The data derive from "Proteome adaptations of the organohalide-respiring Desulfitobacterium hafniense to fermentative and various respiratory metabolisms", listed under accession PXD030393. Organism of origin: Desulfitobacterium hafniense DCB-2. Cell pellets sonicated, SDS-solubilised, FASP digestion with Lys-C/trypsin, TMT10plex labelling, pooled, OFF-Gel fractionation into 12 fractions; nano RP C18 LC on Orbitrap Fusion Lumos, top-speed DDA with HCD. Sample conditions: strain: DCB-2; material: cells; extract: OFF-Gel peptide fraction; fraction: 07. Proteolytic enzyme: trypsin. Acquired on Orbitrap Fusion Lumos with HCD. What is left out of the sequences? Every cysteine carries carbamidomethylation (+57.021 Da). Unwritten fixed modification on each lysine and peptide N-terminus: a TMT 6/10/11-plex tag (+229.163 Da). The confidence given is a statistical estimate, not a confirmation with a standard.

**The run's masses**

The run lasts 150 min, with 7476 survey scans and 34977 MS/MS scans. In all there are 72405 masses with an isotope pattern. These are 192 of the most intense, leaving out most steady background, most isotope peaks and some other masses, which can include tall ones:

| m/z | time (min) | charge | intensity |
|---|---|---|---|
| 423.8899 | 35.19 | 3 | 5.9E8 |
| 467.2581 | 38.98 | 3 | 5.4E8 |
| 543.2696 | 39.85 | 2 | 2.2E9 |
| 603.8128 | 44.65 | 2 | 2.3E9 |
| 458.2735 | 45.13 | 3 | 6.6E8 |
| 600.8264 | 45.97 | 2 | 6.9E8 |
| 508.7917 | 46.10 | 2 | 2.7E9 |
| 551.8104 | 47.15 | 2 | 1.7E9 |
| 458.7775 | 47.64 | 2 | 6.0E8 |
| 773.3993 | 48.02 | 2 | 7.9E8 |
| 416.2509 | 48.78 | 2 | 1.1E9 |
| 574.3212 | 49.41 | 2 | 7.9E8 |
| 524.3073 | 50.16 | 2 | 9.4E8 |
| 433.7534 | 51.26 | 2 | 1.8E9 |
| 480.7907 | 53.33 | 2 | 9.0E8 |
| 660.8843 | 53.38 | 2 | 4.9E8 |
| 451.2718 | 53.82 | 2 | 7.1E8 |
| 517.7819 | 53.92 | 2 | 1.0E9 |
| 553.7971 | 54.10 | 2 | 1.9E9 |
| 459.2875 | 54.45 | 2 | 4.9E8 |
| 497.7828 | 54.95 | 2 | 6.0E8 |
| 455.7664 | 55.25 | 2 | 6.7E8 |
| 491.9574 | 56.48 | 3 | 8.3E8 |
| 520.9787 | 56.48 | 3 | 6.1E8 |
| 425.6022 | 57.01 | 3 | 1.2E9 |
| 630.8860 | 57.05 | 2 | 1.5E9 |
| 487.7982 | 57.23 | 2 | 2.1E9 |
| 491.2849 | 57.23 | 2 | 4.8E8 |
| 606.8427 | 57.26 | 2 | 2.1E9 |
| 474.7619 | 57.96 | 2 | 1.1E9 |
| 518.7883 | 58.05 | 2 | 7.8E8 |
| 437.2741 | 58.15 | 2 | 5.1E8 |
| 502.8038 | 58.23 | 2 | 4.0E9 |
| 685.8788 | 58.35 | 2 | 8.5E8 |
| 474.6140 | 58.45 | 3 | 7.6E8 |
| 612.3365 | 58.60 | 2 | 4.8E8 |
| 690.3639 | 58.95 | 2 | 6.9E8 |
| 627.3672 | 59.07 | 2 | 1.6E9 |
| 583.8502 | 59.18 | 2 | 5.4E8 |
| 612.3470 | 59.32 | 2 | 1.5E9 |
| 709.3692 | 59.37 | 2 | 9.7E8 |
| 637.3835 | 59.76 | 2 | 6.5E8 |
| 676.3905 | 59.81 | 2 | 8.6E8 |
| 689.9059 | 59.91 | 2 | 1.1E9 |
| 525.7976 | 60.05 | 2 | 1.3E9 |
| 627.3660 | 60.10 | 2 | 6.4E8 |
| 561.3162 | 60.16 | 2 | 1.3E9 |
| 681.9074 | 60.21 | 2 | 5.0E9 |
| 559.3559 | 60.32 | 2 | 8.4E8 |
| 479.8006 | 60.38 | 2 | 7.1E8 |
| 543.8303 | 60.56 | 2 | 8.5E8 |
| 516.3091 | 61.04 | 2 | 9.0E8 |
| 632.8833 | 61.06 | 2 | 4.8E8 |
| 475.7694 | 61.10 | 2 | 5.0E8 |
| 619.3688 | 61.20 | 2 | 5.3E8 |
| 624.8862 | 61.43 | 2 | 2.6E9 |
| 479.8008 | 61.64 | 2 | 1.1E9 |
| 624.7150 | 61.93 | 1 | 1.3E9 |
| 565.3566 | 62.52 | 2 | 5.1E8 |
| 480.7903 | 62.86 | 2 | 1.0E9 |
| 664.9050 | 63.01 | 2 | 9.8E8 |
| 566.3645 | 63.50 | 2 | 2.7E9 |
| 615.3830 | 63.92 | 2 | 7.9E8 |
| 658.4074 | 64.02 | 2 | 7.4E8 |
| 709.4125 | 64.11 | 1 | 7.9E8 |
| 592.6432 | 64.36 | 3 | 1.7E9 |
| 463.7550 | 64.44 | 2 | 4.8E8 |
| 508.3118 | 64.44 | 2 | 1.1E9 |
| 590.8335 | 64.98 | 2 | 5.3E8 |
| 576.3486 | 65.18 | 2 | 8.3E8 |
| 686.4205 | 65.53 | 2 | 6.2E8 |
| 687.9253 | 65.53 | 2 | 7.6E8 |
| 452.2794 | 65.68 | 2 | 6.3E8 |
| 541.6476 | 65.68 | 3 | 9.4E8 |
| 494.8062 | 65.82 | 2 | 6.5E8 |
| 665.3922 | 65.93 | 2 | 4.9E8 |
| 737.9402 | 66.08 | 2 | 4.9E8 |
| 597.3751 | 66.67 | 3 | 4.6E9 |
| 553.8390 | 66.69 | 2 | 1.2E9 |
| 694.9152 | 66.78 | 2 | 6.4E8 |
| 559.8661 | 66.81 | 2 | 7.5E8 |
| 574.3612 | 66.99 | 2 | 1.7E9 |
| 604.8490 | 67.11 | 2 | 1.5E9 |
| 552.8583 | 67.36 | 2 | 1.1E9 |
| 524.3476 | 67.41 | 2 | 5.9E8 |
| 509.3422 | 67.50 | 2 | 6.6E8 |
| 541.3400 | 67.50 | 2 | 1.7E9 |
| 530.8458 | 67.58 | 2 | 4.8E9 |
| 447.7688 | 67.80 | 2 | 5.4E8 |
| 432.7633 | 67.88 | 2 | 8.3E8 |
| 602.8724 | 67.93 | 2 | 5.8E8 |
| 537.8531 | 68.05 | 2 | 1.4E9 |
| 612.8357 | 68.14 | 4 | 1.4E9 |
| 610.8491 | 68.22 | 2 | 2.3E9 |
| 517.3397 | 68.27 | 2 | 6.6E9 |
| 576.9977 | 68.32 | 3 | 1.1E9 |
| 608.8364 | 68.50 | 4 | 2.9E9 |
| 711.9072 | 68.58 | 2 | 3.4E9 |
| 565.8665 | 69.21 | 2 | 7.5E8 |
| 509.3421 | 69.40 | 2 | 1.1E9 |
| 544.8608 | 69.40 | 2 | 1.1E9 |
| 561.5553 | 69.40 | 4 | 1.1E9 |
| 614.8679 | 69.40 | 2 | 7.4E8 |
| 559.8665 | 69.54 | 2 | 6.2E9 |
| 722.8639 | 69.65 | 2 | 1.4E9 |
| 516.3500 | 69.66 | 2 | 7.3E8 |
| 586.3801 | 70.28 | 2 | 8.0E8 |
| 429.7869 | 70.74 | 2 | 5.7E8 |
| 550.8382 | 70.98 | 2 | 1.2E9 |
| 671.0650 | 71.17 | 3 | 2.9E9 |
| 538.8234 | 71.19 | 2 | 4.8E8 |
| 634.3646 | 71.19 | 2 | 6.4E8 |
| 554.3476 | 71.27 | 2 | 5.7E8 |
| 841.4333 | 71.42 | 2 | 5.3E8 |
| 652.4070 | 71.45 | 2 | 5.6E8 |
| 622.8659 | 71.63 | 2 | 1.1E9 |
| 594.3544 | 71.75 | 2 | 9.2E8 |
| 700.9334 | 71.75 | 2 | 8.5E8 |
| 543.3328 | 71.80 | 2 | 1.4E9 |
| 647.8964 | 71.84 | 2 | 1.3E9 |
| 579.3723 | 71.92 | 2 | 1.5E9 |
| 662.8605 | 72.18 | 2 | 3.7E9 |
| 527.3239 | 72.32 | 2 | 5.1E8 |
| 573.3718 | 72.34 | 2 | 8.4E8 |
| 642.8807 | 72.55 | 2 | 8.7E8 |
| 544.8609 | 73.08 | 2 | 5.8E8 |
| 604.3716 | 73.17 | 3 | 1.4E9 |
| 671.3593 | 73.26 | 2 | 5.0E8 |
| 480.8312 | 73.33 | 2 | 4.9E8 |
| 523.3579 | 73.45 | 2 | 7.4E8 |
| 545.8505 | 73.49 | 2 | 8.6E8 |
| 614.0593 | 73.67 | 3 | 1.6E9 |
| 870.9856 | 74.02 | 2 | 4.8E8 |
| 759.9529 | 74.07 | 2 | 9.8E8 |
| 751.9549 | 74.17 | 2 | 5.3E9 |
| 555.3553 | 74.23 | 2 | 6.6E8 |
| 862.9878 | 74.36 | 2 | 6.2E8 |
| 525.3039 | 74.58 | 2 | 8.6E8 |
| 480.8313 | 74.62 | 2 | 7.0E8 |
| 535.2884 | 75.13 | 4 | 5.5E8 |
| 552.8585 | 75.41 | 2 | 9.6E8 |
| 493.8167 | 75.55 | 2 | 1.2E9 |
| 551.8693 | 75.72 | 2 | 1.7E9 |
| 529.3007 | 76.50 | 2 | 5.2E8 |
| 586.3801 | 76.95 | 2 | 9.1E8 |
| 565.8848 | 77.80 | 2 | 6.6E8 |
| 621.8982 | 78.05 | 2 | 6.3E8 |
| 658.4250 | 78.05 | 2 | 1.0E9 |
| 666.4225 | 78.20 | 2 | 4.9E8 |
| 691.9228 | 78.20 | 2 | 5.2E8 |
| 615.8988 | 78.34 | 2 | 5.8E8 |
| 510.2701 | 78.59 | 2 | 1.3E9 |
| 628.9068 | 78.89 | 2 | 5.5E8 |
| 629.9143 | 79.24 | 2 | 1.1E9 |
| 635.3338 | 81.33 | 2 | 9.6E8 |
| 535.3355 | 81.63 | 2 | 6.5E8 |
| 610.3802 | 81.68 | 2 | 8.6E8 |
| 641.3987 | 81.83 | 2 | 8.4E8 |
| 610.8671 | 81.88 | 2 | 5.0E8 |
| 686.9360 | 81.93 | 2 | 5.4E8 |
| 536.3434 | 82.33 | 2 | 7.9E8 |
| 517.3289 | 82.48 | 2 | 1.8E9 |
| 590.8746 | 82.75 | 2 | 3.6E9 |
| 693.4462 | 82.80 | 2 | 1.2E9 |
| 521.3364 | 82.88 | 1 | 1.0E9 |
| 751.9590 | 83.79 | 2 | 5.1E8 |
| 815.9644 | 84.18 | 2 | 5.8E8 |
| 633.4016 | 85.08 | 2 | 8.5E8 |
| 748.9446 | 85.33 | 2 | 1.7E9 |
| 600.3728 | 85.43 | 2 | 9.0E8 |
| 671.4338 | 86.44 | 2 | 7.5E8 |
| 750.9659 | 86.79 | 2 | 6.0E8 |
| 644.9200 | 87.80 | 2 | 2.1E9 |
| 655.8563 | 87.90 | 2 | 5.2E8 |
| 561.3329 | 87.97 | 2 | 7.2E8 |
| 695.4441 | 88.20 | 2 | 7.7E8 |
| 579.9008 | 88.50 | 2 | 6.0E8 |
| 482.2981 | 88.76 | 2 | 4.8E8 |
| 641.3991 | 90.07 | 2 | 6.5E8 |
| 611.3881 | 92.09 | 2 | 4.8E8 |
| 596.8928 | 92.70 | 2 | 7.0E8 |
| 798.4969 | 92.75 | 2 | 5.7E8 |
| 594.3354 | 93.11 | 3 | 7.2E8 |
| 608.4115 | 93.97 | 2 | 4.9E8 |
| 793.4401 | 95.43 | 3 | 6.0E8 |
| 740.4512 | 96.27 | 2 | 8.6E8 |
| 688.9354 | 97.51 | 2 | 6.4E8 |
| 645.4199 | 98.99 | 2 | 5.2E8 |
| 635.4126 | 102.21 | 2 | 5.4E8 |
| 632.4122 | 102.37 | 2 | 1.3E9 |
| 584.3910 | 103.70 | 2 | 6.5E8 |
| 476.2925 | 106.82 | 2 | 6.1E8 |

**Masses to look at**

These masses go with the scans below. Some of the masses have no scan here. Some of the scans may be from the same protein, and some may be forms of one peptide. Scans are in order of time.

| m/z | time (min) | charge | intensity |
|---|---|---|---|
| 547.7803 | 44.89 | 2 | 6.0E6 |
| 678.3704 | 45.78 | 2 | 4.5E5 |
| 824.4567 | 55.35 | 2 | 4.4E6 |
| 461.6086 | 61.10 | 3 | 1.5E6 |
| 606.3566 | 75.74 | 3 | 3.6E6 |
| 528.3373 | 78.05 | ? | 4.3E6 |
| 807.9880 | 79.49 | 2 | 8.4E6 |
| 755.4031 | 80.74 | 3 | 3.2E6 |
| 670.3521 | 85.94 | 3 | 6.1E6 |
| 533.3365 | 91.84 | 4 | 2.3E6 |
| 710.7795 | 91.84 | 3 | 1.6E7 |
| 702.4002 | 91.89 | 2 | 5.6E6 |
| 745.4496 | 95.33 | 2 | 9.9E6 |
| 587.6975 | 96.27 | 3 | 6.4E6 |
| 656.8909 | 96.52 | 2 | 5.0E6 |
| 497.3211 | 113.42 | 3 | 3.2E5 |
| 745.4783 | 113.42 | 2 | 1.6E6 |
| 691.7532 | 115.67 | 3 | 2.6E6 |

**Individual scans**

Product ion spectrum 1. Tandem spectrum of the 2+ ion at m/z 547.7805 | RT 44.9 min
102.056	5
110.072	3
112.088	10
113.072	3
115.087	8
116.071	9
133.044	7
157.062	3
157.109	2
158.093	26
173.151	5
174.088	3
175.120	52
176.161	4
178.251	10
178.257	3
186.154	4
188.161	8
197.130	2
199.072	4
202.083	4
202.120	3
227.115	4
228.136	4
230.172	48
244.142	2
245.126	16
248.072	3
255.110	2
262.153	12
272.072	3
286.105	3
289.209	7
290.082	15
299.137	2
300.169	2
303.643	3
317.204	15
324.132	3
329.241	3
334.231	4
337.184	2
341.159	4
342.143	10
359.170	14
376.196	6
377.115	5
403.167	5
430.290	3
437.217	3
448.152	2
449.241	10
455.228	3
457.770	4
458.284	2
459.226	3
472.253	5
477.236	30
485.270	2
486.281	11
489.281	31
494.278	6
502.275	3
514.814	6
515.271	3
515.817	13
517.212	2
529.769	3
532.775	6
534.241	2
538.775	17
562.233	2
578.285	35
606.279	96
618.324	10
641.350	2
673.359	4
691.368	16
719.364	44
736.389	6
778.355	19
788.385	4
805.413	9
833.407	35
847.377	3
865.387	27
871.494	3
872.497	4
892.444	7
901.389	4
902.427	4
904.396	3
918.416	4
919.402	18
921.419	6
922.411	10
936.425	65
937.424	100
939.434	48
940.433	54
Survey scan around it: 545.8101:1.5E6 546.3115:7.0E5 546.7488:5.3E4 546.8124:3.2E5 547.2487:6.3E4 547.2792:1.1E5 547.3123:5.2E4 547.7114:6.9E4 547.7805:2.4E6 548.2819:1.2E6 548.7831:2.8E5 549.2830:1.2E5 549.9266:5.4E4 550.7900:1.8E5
Interpreted peaks: 102.06 is immonium E, 112.09 is immonium R-NH3, 133.04 is immonium C(cam), 157.11 is y_1-H2O, 158.09 is y_1-NH3, 174.09 is internal NS-CO, 175.12 is y_1, 202.08 is internal NS, 228.14 is internal LN, 230.17 is intact tag, 244.14 is y_2-H2O, 245.13 is y_2-NH3, 262.15 is y_2, 272.07 is internal CE-H2O, 289.21 is a_1, 290.08 is internal CE, 317.20 is b_1, 359.17 is y_3-NH3, 376.20 is y_3, 403.17 is internal CEL, 449.24 is a_2, 459.23 is b_2-H2O, 472.25 is y_4-NH3, 477.24 is b_2, 489.28 is y_4, 517.21 is internal CELN, 538.78 is precursor-H2O++, 578.29 is a_3, 606.28 is b_3, 618.32 is y_5, 691.37 is a_4, 719.36 is b_4, 778.36 is y_6, 805.41 is a_5, 833.41 is b_5, 902.43 is b_6-H2O
Candidate sequences:
* SCELNSR (99%)
Protein: Lipid II isoglutaminyl synthase (glutamine-hydrolyzing) subunit MurT (murT, B8G283)

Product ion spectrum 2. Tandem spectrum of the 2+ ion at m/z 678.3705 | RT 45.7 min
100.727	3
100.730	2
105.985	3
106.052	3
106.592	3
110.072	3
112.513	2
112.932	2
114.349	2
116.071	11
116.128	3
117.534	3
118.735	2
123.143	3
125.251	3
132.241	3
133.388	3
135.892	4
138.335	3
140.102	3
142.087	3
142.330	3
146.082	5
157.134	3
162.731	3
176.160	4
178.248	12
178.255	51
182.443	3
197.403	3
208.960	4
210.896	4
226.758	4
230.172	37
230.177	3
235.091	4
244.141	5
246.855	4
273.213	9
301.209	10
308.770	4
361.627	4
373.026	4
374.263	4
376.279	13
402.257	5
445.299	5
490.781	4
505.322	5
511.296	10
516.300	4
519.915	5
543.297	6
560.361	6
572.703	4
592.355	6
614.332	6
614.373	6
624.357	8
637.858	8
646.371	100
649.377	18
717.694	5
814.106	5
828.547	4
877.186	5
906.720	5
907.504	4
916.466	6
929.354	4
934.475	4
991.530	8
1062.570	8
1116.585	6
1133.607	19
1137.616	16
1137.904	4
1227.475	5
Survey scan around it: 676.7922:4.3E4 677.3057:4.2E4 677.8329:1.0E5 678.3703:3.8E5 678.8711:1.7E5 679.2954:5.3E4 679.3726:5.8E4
Interpreted peaks: 230.17 is intact tag, 273.21 is a_1, 301.21 is b_1, 374.26 is a_2, 376.28 is y_1, 402.26 is b_2, 505.32 is y_2, 516.30 is b_3, 592.36 is y_3, 646.37 is precursor-CH4SO++, 916.47 is b_7-CH4SO, 991.53 is y_7-CH4SO
Candidate sequences:
* ATNTM[Oxidation]SEK (70%)
Protein: S-layer domain protein (Dhaf_0491, B8FU09), if the peptide is right

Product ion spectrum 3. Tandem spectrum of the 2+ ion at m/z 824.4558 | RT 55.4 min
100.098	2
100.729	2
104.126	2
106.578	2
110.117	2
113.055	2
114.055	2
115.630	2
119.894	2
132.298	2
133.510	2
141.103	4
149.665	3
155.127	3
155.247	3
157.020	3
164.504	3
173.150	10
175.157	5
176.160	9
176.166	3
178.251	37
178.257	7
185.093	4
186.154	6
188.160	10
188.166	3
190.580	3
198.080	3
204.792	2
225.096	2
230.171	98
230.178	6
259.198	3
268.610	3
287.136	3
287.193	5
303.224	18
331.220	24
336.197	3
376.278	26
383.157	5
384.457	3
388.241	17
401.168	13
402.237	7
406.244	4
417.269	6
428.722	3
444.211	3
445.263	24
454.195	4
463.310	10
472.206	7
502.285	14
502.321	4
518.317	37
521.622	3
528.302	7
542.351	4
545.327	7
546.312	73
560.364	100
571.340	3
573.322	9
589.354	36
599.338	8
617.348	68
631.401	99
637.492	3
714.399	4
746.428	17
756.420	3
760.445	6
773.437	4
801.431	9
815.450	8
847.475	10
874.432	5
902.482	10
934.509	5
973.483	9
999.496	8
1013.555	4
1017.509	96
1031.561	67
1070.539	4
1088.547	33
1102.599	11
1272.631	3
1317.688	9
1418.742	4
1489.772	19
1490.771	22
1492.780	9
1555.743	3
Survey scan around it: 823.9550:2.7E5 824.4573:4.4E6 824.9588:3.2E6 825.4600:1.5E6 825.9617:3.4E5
Interpreted peaks: 185.09 is internal PS, 230.17 is intact tag, 287.14 is internal GGTA, 303.22 is a_1, 331.22 is b_1, 376.28 is y_1, 388.24 is b_2, 401.17 is internal PSTD, 417.27 is a_3, 445.26 is b_3, 463.31 is y_2, 472.21 is internal PSTDA, 518.32 is a_4, 528.30 is b_4-H2O, 542.35 is y_3-H2O, 546.31 is b_4, 560.36 is y_3, 589.35 is a_5, 599.34 is b_5-H2O, 617.35 is b_5, 631.40 is y_4, 714.40 is b_6, 746.43 is y_5, 773.44 is a_7, 801.43 is b_7, 815.45 is precursor-H2O++, 847.48 is y_6, 902.48 is b_8, 934.51 is y_7, 999.50 is b_9-H2O, 1013.56 is y_8-H2O, 1017.51 is b_9, 1031.56 is y_8, 1070.54 is b_10-H2O, 1088.55 is b_10, 1102.60 is y_9, 1272.63 is b_12, 1317.69 is y_12
Candidate sequences:
* TGGTAPSTDAPSK (99%)
Protein: S-layer domain protein (Dhaf_0491, B8FU09)

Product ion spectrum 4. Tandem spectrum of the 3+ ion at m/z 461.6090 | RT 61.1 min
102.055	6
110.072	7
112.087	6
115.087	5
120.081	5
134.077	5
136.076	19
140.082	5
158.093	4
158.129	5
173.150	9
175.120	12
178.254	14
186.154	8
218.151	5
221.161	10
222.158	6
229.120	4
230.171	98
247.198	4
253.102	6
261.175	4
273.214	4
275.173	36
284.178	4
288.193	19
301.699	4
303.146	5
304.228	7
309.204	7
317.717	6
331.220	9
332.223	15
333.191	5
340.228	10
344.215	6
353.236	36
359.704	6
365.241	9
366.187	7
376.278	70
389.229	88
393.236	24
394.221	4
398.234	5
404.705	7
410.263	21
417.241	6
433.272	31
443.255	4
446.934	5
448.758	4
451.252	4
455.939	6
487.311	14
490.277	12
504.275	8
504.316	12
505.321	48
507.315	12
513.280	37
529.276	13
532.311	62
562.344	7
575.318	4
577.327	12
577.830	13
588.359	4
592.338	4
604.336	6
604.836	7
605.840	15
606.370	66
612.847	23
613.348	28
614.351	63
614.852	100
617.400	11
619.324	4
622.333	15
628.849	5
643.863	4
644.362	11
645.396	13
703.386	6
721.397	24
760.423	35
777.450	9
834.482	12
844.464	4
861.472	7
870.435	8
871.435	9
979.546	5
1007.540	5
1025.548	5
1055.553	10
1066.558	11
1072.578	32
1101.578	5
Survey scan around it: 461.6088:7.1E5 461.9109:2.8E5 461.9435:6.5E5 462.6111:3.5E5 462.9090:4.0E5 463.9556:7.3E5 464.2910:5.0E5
Interpreted peaks: 102.06 is immonium E, 112.09 is immonium R-NH3, 136.08 is immonium Y, 230.17 is intact tag, 275.17 is b_2++, 365.24 is a_1, 376.28 is y_1, 389.23 is b_4++, 393.24 is b_1, 487.31 is y_2-H2O, 504.28 is b_6++, 505.32 is y_2, 532.31 is b_2-NH3, 588.36 is y_3-H2O, 606.37 is y_3, 645.40 is b_3-NH3, 703.39 is y_4-H2O, 721.40 is y_4, 760.42 is b_4-NH3, 777.45 is b_4, 834.48 is y_5, 861.47 is b_5-NH3, 979.55 is a_6, 1007.54 is b_6
Candidate sequences:
* YRIDTEK (99%)
Protein: Arylsulfotransferase (Dhaf_3734, B8FRJ0)

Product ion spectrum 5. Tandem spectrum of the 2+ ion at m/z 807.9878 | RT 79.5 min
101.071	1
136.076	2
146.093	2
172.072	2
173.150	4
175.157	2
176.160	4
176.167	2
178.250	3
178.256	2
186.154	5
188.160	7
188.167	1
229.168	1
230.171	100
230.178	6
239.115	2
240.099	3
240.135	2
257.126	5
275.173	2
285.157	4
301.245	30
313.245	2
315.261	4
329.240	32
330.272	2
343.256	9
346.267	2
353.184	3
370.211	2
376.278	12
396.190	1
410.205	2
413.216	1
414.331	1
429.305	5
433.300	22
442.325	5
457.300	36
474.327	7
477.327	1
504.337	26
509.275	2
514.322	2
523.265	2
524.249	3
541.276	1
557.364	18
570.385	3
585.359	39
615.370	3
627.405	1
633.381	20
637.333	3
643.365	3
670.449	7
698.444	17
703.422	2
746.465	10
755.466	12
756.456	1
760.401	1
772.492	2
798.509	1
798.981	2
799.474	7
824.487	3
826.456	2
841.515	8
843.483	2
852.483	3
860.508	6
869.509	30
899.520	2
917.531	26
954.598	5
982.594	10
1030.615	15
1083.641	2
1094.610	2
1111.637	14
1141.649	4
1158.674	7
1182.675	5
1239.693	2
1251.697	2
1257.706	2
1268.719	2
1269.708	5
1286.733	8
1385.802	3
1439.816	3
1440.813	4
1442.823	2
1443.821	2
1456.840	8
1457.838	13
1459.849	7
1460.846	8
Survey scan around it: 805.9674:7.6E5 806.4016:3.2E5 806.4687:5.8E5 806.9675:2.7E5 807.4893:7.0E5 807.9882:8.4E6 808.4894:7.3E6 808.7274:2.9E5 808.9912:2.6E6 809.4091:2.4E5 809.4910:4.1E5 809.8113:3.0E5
Interpreted peaks: 101.07 is immonium Q, 172.07 is internal GN, 230.17 is intact tag, 257.13 is internal QQ, 285.16 is internal LGN, 301.25 is a_1, 329.24 is b_1, 370.21 is internal QQL, 376.28 is y_1, 413.22 is internal QLGN, 429.31 is a_2, 433.30 is y_2, 457.30 is b_2, 504.34 is y_3, 557.36 is a_3, 585.36 is b_3, 615.37 is y_4-H2O, 633.38 is y_4, 670.45 is a_4, 698.44 is b_4, 746.47 is y_5, 755.47 is b_5, 798.98 is precursor-H2O++, 799.47 is precursor-NH3++, 841.52 is a_6, 843.48 is y_6-NH3, 852.48 is b_6-NH3, 860.51 is y_6, 869.51 is b_6, 899.52 is y_7-H2O, 917.53 is y_7, 954.60 is a_7, 982.59 is b_7, 1030.62 is y_8, 1083.64 is a_8, 1094.61 is b_8-NH3, 1111.64 is b_8, 1141.65 is y_9-NH3, 1158.67 is y_9, 1182.68 is b_9, 1239.69 is b_10, 1268.72 is y_10-H2O, 1269.71 is y_10-NH3, 1286.73 is y_10
Candidate sequences:
* VQQLGNIEAGK (99%)
Protein: S-layer domain protein (Dhaf_0491, B8FU09)

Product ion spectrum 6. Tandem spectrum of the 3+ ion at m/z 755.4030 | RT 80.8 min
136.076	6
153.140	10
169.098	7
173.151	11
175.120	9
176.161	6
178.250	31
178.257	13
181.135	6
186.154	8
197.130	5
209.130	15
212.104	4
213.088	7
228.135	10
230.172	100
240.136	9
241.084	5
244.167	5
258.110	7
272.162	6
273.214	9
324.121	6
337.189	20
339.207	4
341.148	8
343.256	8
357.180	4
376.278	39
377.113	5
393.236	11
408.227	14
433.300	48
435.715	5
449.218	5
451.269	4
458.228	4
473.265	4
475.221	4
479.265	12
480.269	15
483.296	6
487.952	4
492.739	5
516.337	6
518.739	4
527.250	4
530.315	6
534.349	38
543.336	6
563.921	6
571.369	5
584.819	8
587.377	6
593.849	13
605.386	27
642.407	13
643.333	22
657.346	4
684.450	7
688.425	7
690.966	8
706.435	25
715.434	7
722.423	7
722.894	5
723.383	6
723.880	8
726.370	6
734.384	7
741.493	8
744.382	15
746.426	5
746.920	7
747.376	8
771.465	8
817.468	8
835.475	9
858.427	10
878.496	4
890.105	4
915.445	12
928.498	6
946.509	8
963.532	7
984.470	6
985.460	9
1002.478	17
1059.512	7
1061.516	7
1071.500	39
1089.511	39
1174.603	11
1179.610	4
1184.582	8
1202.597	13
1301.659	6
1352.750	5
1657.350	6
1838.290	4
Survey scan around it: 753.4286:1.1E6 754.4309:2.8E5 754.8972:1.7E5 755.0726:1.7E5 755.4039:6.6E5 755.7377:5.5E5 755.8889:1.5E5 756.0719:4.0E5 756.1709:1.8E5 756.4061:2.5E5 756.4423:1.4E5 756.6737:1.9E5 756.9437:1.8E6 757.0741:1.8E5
Interpreted peaks: 136.08 is immonium Y, 228.14 is internal VQ, 230.17 is intact tag, 258.11 is internal QE, 357.18 is internal VQE, 376.28 is y_1, 393.24 is b_1, 433.30 is y_2, 458.23 is internal VQET, 473.27 is y_7-H2O++, 480.27 is b_2, 516.34 is y_3-H2O, 534.35 is y_3, 587.38 is y_4-H2O, 605.39 is y_4, 643.33 is b_3, 688.43 is y_5-H2O, 706.44 is y_5, 726.37 is b_4-H2O, 744.38 is b_4, 817.47 is y_6-H2O, 835.48 is y_6, 858.43 is b_5, 915.45 is b_6, 946.51 is y_7-NH3, 963.53 is y_7, 984.47 is b_7-H2O, 985.46 is b_7-NH3, 1002.48 is b_7, 1061.52 is a_8, 1071.50 is b_8-H2O, 1089.51 is b_8, 1174.60 is a_9, 1184.58 is b_9-H2O, 1202.60 is b_9, 1301.66 is b_10
Candidate sequences:
* YSYTNGSSIVQETATGK (99%)
Protein: S-layer domain protein (Dhaf_0491, B8FU09)

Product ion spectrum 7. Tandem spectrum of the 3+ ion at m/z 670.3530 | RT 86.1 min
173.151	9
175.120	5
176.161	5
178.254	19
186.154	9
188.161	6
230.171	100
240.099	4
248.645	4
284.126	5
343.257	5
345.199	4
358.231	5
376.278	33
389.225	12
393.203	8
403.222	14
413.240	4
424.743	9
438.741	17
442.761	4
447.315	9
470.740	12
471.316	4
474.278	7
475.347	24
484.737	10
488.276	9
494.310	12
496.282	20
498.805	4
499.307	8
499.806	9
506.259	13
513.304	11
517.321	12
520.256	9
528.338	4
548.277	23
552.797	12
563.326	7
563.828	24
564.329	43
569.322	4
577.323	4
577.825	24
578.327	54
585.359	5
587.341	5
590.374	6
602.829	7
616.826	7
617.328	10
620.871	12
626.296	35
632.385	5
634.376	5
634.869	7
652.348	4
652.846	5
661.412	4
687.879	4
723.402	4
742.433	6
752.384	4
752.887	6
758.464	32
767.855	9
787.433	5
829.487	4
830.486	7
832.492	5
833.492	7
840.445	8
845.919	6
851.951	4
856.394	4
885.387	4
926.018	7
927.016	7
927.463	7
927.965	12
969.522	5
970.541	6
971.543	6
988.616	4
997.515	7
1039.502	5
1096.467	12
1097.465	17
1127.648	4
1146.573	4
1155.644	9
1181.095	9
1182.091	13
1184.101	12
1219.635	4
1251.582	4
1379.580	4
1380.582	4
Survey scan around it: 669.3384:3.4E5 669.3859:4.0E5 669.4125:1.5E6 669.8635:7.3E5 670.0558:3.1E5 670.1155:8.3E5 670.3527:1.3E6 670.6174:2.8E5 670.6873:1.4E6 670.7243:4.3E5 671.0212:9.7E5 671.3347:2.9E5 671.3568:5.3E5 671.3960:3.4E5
Interpreted peaks: nothing assigned
Candidate sequences: unassigned

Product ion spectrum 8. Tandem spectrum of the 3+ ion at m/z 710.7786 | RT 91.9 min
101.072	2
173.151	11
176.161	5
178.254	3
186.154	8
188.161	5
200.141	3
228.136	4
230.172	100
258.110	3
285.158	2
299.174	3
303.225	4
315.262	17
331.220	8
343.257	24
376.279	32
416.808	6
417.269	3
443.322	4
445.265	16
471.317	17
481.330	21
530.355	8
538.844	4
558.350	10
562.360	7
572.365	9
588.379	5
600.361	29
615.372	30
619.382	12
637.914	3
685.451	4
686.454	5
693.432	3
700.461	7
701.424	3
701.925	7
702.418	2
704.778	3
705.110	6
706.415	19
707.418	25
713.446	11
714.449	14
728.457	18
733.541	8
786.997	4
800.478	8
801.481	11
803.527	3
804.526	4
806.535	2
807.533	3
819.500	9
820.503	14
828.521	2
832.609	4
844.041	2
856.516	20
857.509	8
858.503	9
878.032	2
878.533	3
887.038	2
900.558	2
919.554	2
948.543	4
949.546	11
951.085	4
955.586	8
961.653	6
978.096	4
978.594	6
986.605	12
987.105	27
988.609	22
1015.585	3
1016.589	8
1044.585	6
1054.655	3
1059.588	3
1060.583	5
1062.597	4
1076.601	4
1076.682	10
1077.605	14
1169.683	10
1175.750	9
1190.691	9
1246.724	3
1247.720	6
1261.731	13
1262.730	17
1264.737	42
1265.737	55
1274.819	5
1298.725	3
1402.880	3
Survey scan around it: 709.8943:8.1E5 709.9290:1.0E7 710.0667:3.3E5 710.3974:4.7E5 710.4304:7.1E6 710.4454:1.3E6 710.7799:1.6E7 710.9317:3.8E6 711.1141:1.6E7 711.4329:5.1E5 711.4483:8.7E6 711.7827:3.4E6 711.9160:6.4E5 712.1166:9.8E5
Interpreted peaks: 101.07 is immonium Q, 230.17 is intact tag, 285.16 is internal NLG, 299.17 is internal GIQ, 303.23 is a_1, 331.22 is b_1, 376.28 is y_1, 416.81 is y_3++, 417.27 is a_2, 445.27 is b_2, 481.33 is y_4++, 530.36 is a_3, 538.84 is y_5++, 558.35 is b_3, 588.38 is y_6++, 615.37 is b_4, 637.91 is y_7++, 693.43 is y_8-NH3++, 700.46 is a_5, 704.78 is precursor-H2O+++, 705.11 is precursor-NH3+++, 728.46 is b_5, 733.54 is y_2, 787.00 is y_10++, 828.52 is a_6, 832.61 is y_3, 856.52 is b_6, 878.03 is b_12++, 878.53 is b_12++ iso1, 900.56 is y_12++, 955.59 is b_7, 961.65 is y_4, 1054.66 is b_8, 1076.68 is y_5, 1169.68 is b_9, 1175.75 is y_6, 1274.82 is y_7, 1298.73 is b_10, 1402.88 is y_8
Candidate sequences:
* TNLGIQVVDEVKK (99%)
Protein: Sporulation initiation inhibitor protein Soj (Dhaf_4954, B8G0L0)

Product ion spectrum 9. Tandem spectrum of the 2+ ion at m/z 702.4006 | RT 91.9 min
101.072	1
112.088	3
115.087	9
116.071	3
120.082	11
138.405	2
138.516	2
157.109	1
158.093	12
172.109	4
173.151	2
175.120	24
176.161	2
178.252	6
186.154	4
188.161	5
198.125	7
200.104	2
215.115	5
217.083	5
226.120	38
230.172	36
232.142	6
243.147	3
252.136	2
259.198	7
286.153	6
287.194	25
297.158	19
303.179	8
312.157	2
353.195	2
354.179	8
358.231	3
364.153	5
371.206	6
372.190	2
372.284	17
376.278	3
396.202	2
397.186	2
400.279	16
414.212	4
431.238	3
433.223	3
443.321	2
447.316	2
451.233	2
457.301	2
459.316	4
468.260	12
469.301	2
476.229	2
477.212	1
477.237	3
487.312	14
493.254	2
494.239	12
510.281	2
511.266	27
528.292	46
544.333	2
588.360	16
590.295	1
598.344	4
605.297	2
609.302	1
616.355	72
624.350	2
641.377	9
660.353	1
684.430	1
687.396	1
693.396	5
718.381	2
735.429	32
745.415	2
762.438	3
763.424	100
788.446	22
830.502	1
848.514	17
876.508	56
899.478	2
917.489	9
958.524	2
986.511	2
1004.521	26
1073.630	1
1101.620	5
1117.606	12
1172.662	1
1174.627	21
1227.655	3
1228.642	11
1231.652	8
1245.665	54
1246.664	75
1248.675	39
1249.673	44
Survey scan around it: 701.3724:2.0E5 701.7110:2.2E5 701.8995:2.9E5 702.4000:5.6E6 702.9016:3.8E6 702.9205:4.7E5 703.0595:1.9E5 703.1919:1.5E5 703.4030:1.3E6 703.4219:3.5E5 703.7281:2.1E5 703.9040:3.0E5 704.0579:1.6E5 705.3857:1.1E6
Interpreted peaks: 101.07 is immonium Q, 112.09 is immonium R-NH3, 120.08 is immonium F, 157.11 is y_1-H2O, 158.09 is y_1-NH3, 172.11 is internal QA-CO, 175.12 is y_1, 198.13 is internal PQ-CO, 200.10 is internal QA, 215.12 is y_2-NH3, 217.08 is internal SE, 226.12 is internal PQ, 230.17 is intact tag, 232.14 is y_2, 259.20 is a_1, 286.15 is y_3-NH3, 287.19 is b_1, 297.16 is internal PQA, 303.18 is y_3, 354.18 is internal PQAG, 364.15 is internal SEF, 372.28 is a_2, 400.28 is b_2, 414.21 is y_4-NH3, 431.24 is y_4, 459.32 is a_3, 469.30 is b_3-H2O, 477.24 is internal LSEF, 487.31 is b_3, 511.27 is y_5-NH3, 528.29 is y_5, 588.36 is a_4, 598.34 is b_4-H2O, 616.36 is b_4, 624.35 is y_6-NH3, 641.38 is y_6, 693.40 is precursor-H2O++, 735.43 is a_5, 745.42 is b_5-H2O, 763.42 is b_5, 788.45 is y_7, 848.51 is a_6, 876.51 is b_6, 899.48 is y_8-H2O, 917.49 is y_8, 986.51 is y_9-H2O, 1004.52 is y_9, 1073.63 is a_8, 1101.62 is b_8, 1117.61 is y_10, 1172.66 is b_9
Candidate sequences:
* GLSEFIPQAGR (99%)
Protein: Lipid II isoglutaminyl synthase (glutamine-hydrolyzing) subunit MurT (murT, B8G283)

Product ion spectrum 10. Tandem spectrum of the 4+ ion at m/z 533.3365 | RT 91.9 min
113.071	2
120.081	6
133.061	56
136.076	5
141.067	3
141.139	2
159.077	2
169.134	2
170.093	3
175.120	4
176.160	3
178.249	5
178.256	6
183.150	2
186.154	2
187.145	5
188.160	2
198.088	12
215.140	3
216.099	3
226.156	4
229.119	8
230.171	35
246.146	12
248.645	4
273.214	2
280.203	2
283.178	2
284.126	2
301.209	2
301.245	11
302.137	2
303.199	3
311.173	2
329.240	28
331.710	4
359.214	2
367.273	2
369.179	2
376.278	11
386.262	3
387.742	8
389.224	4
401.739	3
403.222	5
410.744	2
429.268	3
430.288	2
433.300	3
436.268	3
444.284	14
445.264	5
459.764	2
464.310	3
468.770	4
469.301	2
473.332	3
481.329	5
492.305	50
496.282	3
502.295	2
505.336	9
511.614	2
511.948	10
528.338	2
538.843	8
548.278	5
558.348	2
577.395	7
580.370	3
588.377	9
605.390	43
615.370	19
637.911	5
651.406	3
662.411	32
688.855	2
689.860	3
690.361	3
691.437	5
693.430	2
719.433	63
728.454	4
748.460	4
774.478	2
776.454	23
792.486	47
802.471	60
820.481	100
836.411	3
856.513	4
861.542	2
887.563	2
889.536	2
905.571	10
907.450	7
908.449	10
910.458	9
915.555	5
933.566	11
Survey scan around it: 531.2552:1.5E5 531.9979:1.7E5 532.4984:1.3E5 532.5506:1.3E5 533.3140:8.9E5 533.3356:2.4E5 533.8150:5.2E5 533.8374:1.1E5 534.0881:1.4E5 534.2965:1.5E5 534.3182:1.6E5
Same neutral mass as scan 8, in a different charge state and at about the same time. Shared peaks include that scan's b_4, b_5, b_6, y_1, y_4++, y_5++, y_6++ and y_7++.
Interpreted peaks: 230.17 is intact tag, 367.27 is y_2++, 376.28 is y_1, 445.26 is b_2, 481.33 is y_4++, 538.84 is y_5++, 558.35 is b_3, 588.38 is y_6++, 615.37 is b_4, 637.91 is y_7++, 693.43 is y_8-NH3++, 728.45 is b_5, 856.51 is b_6
Candidate sequences:
* TNLGIQVVDEVKK (90%)
Protein: Sporulation initiation inhibitor protein Soj (Dhaf_4954, B8G0L0)

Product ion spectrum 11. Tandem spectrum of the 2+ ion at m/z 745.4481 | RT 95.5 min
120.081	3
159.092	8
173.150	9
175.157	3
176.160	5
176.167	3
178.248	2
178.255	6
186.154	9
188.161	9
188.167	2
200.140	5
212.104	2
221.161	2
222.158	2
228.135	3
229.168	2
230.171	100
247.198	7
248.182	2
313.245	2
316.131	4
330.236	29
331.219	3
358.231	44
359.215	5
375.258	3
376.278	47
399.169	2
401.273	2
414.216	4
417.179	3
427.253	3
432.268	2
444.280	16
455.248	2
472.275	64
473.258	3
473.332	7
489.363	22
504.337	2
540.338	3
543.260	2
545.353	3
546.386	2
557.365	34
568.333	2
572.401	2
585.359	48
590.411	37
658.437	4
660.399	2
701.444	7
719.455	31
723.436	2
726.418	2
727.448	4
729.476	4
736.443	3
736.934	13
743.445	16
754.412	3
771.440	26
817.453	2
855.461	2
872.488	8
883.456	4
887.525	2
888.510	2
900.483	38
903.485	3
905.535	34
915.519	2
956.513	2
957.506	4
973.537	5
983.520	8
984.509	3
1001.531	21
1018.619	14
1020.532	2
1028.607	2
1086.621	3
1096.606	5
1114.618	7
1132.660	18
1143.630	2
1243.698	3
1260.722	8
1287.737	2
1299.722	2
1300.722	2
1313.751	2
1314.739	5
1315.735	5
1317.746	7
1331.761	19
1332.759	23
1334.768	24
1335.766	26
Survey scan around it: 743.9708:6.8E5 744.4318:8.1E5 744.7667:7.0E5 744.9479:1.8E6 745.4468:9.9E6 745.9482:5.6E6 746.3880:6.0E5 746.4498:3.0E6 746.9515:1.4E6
Interpreted peaks: 159.09 is immonium W, 200.14 is internal NL-CO, 228.14 is internal NL, 230.17 is intact tag, 316.13 is internal WE, 330.24 is a_1, 358.23 is b_1, 376.28 is y_1, 399.17 is internal WET-H2O, 414.22 is internal NLW, 417.18 is internal WET, 444.28 is a_2, 455.25 is b_2-NH3, 472.28 is b_2, 489.36 is y_2, 543.26 is internal NLWE, 557.37 is a_3, 568.33 is b_3-NH3, 572.40 is y_3-H2O, 585.36 is b_3, 590.41 is y_3, 701.44 is y_4-H2O, 719.46 is y_4, 736.44 is precursor-H2O++, 736.93 is precursor-NH3++, 743.45 is a_4, 754.41 is b_4-NH3, 771.44 is b_4, 872.49 is a_5, 883.46 is b_5-NH3, 887.53 is y_5-H2O, 888.51 is y_5-NH3, 900.48 is b_5, 905.54 is y_5, 973.54 is a_6, 983.52 is b_6-H2O, 984.51 is b_6-NH3, 1001.53 is b_6, 1018.62 is y_6, 1086.62 is a_7, 1096.61 is b_7-H2O, 1114.62 is b_7, 1132.66 is y_7
Candidate sequences:
* QNLWETLK (99%)
Protein: Uroporphyrinogen-III decarboxylase-like protein (Dhaf_2125, B8FS23)

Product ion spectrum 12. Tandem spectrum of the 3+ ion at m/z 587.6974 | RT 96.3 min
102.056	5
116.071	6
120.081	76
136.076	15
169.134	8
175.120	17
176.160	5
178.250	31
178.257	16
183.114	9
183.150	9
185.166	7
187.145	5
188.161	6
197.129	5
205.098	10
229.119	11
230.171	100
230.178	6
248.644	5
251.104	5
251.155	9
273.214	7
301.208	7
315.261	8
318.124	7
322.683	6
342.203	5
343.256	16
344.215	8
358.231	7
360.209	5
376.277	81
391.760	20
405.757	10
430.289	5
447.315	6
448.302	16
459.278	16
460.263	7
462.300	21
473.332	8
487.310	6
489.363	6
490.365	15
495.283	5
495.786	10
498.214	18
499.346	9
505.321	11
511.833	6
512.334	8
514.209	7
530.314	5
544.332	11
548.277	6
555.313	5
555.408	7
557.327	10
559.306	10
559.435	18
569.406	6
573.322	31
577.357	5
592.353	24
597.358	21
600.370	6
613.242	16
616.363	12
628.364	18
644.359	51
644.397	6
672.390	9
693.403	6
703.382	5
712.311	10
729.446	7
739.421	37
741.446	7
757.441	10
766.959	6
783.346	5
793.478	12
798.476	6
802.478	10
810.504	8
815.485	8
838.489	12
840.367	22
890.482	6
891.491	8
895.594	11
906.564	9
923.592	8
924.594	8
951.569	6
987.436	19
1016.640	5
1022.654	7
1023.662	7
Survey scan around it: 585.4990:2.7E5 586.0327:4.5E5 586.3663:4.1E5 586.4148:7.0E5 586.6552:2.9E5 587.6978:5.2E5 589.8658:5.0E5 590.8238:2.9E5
Interpreted peaks: 102.06 is immonium E, 120.08 is immonium F, 230.17 is intact tag, 251.16 is b_2++, 376.28 is y_1, 405.76 is b_5++, 462.30 is b_6++, 487.31 is y_2-H2O, 505.32 is y_2, 511.83 is b_7++, 592.35 is y_3, 597.36 is b_3-NH3, 693.40 is b_10++, 739.42 is y_4, 793.48 is b_5-NH3, 810.50 is b_5, 838.49 is y_5, 895.59 is a_6, 906.56 is b_6-NH3, 923.59 is b_6, 924.59 is b_6 iso1, 951.57 is y_6, 1022.65 is b_7, 1023.66 is b_7 iso1
Candidate sequences:
* DRLPVLVFSEK (99%)
Protein: RQC domain-containing protein (Dhaf_3918, B8FSE5)

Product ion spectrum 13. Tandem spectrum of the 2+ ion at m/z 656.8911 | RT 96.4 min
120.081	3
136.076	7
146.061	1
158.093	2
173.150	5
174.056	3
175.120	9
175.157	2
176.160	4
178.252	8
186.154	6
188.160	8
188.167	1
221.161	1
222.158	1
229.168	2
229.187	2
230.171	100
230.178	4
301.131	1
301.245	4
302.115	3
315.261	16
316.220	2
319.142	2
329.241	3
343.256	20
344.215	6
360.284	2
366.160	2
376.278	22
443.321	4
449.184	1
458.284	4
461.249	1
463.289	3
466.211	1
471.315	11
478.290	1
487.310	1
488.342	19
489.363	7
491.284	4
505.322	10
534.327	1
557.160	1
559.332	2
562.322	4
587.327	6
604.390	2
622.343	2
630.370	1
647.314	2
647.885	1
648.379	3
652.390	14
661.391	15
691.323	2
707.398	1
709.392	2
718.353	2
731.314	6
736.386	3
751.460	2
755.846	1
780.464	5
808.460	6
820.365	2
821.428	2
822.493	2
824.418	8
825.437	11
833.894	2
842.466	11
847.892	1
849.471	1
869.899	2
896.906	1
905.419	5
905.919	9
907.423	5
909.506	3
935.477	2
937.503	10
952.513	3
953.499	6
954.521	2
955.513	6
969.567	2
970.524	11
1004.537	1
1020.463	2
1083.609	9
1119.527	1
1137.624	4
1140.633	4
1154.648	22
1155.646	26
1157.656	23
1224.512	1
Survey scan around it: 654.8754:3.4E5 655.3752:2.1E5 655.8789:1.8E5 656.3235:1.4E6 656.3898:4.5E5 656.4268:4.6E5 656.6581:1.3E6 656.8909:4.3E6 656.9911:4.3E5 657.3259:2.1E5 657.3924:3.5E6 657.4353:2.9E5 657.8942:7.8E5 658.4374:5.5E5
Interpreted peaks: 120.08 is immonium F, 230.17 is intact tag, 316.22 is a_1, 344.22 is b_1, 376.28 is y_1, 463.29 is a_2, 489.36 is y_2, 491.28 is b_2, 534.33 is a_3, 562.32 is b_3, 604.39 is y_3, 647.89 is precursor-H2O++, 648.38 is precursor-NH3++, 709.39 is b_4, 751.46 is y_4, 822.49 is y_5, 824.42 is b_5, 909.51 is a_6, 937.50 is b_6, 969.57 is y_6
Candidate sequences:
* NFAFDLK (90%)
Protein: Arylsulfotransferase (Dhaf_3734, B8FRJ0)

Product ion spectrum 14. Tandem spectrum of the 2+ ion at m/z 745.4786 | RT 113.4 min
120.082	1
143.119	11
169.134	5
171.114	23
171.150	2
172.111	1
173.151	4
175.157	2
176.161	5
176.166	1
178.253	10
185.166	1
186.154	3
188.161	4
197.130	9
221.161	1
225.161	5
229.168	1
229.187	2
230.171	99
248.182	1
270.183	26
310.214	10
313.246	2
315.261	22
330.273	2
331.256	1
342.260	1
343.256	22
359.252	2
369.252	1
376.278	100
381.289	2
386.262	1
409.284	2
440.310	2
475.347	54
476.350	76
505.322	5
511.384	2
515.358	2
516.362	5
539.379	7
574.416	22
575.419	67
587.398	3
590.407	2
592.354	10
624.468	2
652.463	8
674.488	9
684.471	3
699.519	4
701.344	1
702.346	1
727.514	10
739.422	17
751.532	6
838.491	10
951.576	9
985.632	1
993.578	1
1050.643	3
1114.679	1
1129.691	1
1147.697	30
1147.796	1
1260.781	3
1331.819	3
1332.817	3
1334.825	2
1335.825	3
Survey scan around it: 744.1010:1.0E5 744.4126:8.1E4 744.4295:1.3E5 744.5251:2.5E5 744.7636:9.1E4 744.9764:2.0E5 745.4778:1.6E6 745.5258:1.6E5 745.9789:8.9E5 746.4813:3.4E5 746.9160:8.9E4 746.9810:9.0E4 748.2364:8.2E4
Compared with scan 12, this peptide measures about 271.13 Da lighter. Recurring here: scan 12's y_1, y_2, y_3, y_4, y_5 and y_6. Shifted by that mass: scan 12's b_5 to 539.38 (b_3 here), b_6 to 652.46 (b_4 here), b_7 to 751.53 (b_5 here).
Interpreted peaks: 120.08 is immonium F, 230.17 is intact tag, 310.21 is internal PVL, 315.26 is a_1, 343.26 is b_1, 359.25 is y_1-NH3, 376.28 is y_1, 409.28 is internal PVLV, 440.31 is b_2, 505.32 is y_2, 511.38 is a_3, 539.38 is b_3, 592.35 is y_3, 624.47 is a_4, 652.46 is b_4, 739.42 is y_4, 751.53 is b_5, 838.49 is y_5, 951.58 is y_6, 985.63 is b_7, 1050.64 is y_7, 1114.68 is b_8, 1129.69 is y_8-H2O, 1147.70 is y_8
Candidate sequences:
* LPVLVFSEK (99%)
Protein: RQC domain-containing protein (Dhaf_3918, B8FSE5)

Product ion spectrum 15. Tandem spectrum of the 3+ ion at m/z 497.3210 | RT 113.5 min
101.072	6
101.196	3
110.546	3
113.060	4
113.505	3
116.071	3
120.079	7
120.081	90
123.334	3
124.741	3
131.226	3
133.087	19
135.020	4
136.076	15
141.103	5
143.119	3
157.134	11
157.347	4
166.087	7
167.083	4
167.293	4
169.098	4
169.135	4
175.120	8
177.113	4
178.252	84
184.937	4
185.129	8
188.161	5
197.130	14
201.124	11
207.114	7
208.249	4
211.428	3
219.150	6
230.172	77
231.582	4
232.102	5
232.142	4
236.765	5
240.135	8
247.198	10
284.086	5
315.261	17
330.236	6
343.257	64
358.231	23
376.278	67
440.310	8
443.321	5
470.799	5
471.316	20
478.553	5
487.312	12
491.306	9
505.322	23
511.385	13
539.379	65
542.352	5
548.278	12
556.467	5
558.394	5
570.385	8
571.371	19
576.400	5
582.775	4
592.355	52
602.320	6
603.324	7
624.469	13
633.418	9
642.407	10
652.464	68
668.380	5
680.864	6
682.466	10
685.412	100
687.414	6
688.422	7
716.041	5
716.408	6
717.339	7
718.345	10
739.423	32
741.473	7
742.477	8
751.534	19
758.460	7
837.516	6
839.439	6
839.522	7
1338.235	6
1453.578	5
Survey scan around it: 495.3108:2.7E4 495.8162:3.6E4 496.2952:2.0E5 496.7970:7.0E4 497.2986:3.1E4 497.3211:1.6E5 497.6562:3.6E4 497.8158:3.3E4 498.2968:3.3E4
Same neutral mass as scan 14, in a different charge state and at about the same time. Recurring here: scan 14's b_2, b_3, b_4, b_5, y_1, y_2, y_3 and y_4.
Interpreted peaks: 120.08 is immonium F, 169.14 is internal PV-CO, 197.13 is internal PV, 230.17 is intact tag, 315.26 is a_1, 343.26 is b_1, 376.28 is y_1, 440.31 is b_2, 487.31 is y_2-H2O, 505.32 is y_2, 511.39 is a_3, 539.38 is b_3, 592.36 is y_3, 624.47 is a_4, 652.46 is b_4, 739.42 is y_4, 751.53 is b_5
Candidate sequences:
* LPVLVFSEK (99%)
Protein: RQC domain-containing protein (Dhaf_3918, B8FSE5)

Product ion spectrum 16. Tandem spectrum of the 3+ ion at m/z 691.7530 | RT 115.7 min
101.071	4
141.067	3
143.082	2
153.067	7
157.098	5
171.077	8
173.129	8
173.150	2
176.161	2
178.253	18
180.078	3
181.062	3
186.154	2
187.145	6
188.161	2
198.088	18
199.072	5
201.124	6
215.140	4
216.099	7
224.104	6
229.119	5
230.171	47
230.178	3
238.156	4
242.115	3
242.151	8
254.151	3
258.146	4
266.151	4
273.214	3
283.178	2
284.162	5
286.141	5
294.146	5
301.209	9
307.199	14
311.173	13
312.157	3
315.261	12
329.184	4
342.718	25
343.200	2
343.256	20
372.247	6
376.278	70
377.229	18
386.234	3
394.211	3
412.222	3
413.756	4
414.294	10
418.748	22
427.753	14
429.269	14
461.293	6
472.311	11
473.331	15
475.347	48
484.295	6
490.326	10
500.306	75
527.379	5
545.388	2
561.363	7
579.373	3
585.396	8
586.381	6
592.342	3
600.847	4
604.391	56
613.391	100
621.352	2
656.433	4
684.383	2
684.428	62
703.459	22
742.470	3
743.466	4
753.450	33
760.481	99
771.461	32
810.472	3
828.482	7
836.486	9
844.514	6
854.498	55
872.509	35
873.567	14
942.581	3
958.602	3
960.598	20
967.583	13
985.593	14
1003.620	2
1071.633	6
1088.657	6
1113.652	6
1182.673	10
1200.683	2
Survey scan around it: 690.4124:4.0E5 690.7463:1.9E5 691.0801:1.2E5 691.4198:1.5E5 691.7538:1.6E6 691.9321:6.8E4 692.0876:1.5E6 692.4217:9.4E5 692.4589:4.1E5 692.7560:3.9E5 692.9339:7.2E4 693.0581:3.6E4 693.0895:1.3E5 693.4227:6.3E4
Interpreted peaks: 101.07 is immonium Q, 157.10 is internal GV, 173.13 is internal SI-CO, 187.15 is internal TL-CO, 198.09 is internal QS-H2O, 201.12 is internal SI, 215.14 is internal TL, 216.10 is internal QS, 229.12 is internal VE, 230.17 is intact tag, 242.15 is internal LQ, 258.15 is internal SIG, 273.21 is a_1, 286.14 is internal GVE, 301.21 is b_1, 311.17 is internal LQS-H2O, 329.18 is internal LQS, 343.20 is internal TLQ, 372.25 is b_2, 376.28 is y_1, 429.27 is b_3, 472.31 is a_4, 475.35 is y_2, 500.31 is b_4, 585.40 is a_5, 586.38 is y_3-H2O, 604.39 is y_3, 613.39 is b_5, 656.43 is a_6, 684.43 is b_6, 703.46 is y_4, 742.47 is y_5-H2O, 743.47 is a_7, 753.45 is b_7-H2O, 760.48 is y_5, 771.46 is b_7, 844.51 is a_8, 854.50 is b_8-H2O, 872.51 is b_8, 873.57 is y_6, 942.58 is y_7-H2O, 960.60 is y_7, 967.58 is b_9-H2O, 985.59 is b_9, 1071.63 is y_8-NH3, 1088.66 is y_8, 1113.65 is b_10, 1182.67 is b_11-H2O, 1200.68 is b_11
Candidate sequences:
* AAGALASTLQSIGVEVK (99%)
Protein: S-layer domain protein (Dhaf_0491, B8FU09)

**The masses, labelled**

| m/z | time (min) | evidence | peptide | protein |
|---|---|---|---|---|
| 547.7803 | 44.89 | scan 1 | SCELNSR | murT |
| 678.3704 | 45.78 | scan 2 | ATNTM[Oxidation]SEK (uncertain) | S-layer domain protein (B8FU09), if the peptide is right |
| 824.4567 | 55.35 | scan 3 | TGGTAPSTDAPSK | S-layer domain protein (B8FU09) |
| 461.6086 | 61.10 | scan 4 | YRIDTEK | Arylsulfotransferase (B8FRJ0) |
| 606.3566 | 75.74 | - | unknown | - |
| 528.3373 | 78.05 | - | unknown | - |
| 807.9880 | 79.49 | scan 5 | VQQLGNIEAGK | S-layer domain protein (B8FU09) |
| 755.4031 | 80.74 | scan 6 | YSYTNGSSIVQETATGK | S-layer domain protein (B8FU09) |
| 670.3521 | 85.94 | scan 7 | unknown | - |
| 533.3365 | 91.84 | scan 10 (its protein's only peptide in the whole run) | TNLGIQVVDEVKK | Sporulation initiation inhibitor protein Soj (B8G0L0) (rests on one peptide) |
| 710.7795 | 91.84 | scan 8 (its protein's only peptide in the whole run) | TNLGIQVVDEVKK | Sporulation initiation inhibitor protein Soj (B8G0L0) (rests on one peptide) |
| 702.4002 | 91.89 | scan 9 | GLSEFIPQAGR | murT |
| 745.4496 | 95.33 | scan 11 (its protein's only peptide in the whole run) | QNLWETLK | Uroporphyrinogen-III decarboxylase-like protein (B8FS23) (rests on one peptide) |
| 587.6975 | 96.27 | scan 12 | DRLPVLVFSEK | RQC domain-containing protein (B8FSE5) |
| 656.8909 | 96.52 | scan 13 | NFAFDLK | Arylsulfotransferase (B8FRJ0) |
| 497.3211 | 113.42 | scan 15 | LPVLVFSEK | RQC domain-containing protein (B8FSE5) |
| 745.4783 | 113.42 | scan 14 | LPVLVFSEK | RQC domain-containing protein (B8FSE5) |
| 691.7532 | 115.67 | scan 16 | AAGALASTLQSIGVEVK | S-layer domain protein (B8FU09) |

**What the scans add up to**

- Scans 1 and 9: 2 peptides of Lipid II isoglutaminyl synthase (glutamine-hydrolyzing) subunit MurT (murT, B8G283). These scans cover residues 308-318 and 462-468 of its 476 residues.
- Scans 3, 5, 6 and 16: 4 peptides of S-layer domain protein (Dhaf_0491, B8FU09). These scans cover residues 368-401, 713-723 and 842-854 of its 857 residues. Scan 2 may belong here too.
- Scans 4 and 13: 2 peptides of Arylsulfotransferase (Dhaf_3734, B8FRJ0). These scans cover residues 168-174 and 389-395 of its 628 residues.
- Scans 12, 14 and 15: 2 peptides of RQC domain-containing protein (Dhaf_3918, B8FSE5). These scans cover residues 97-107 of its 195 residues.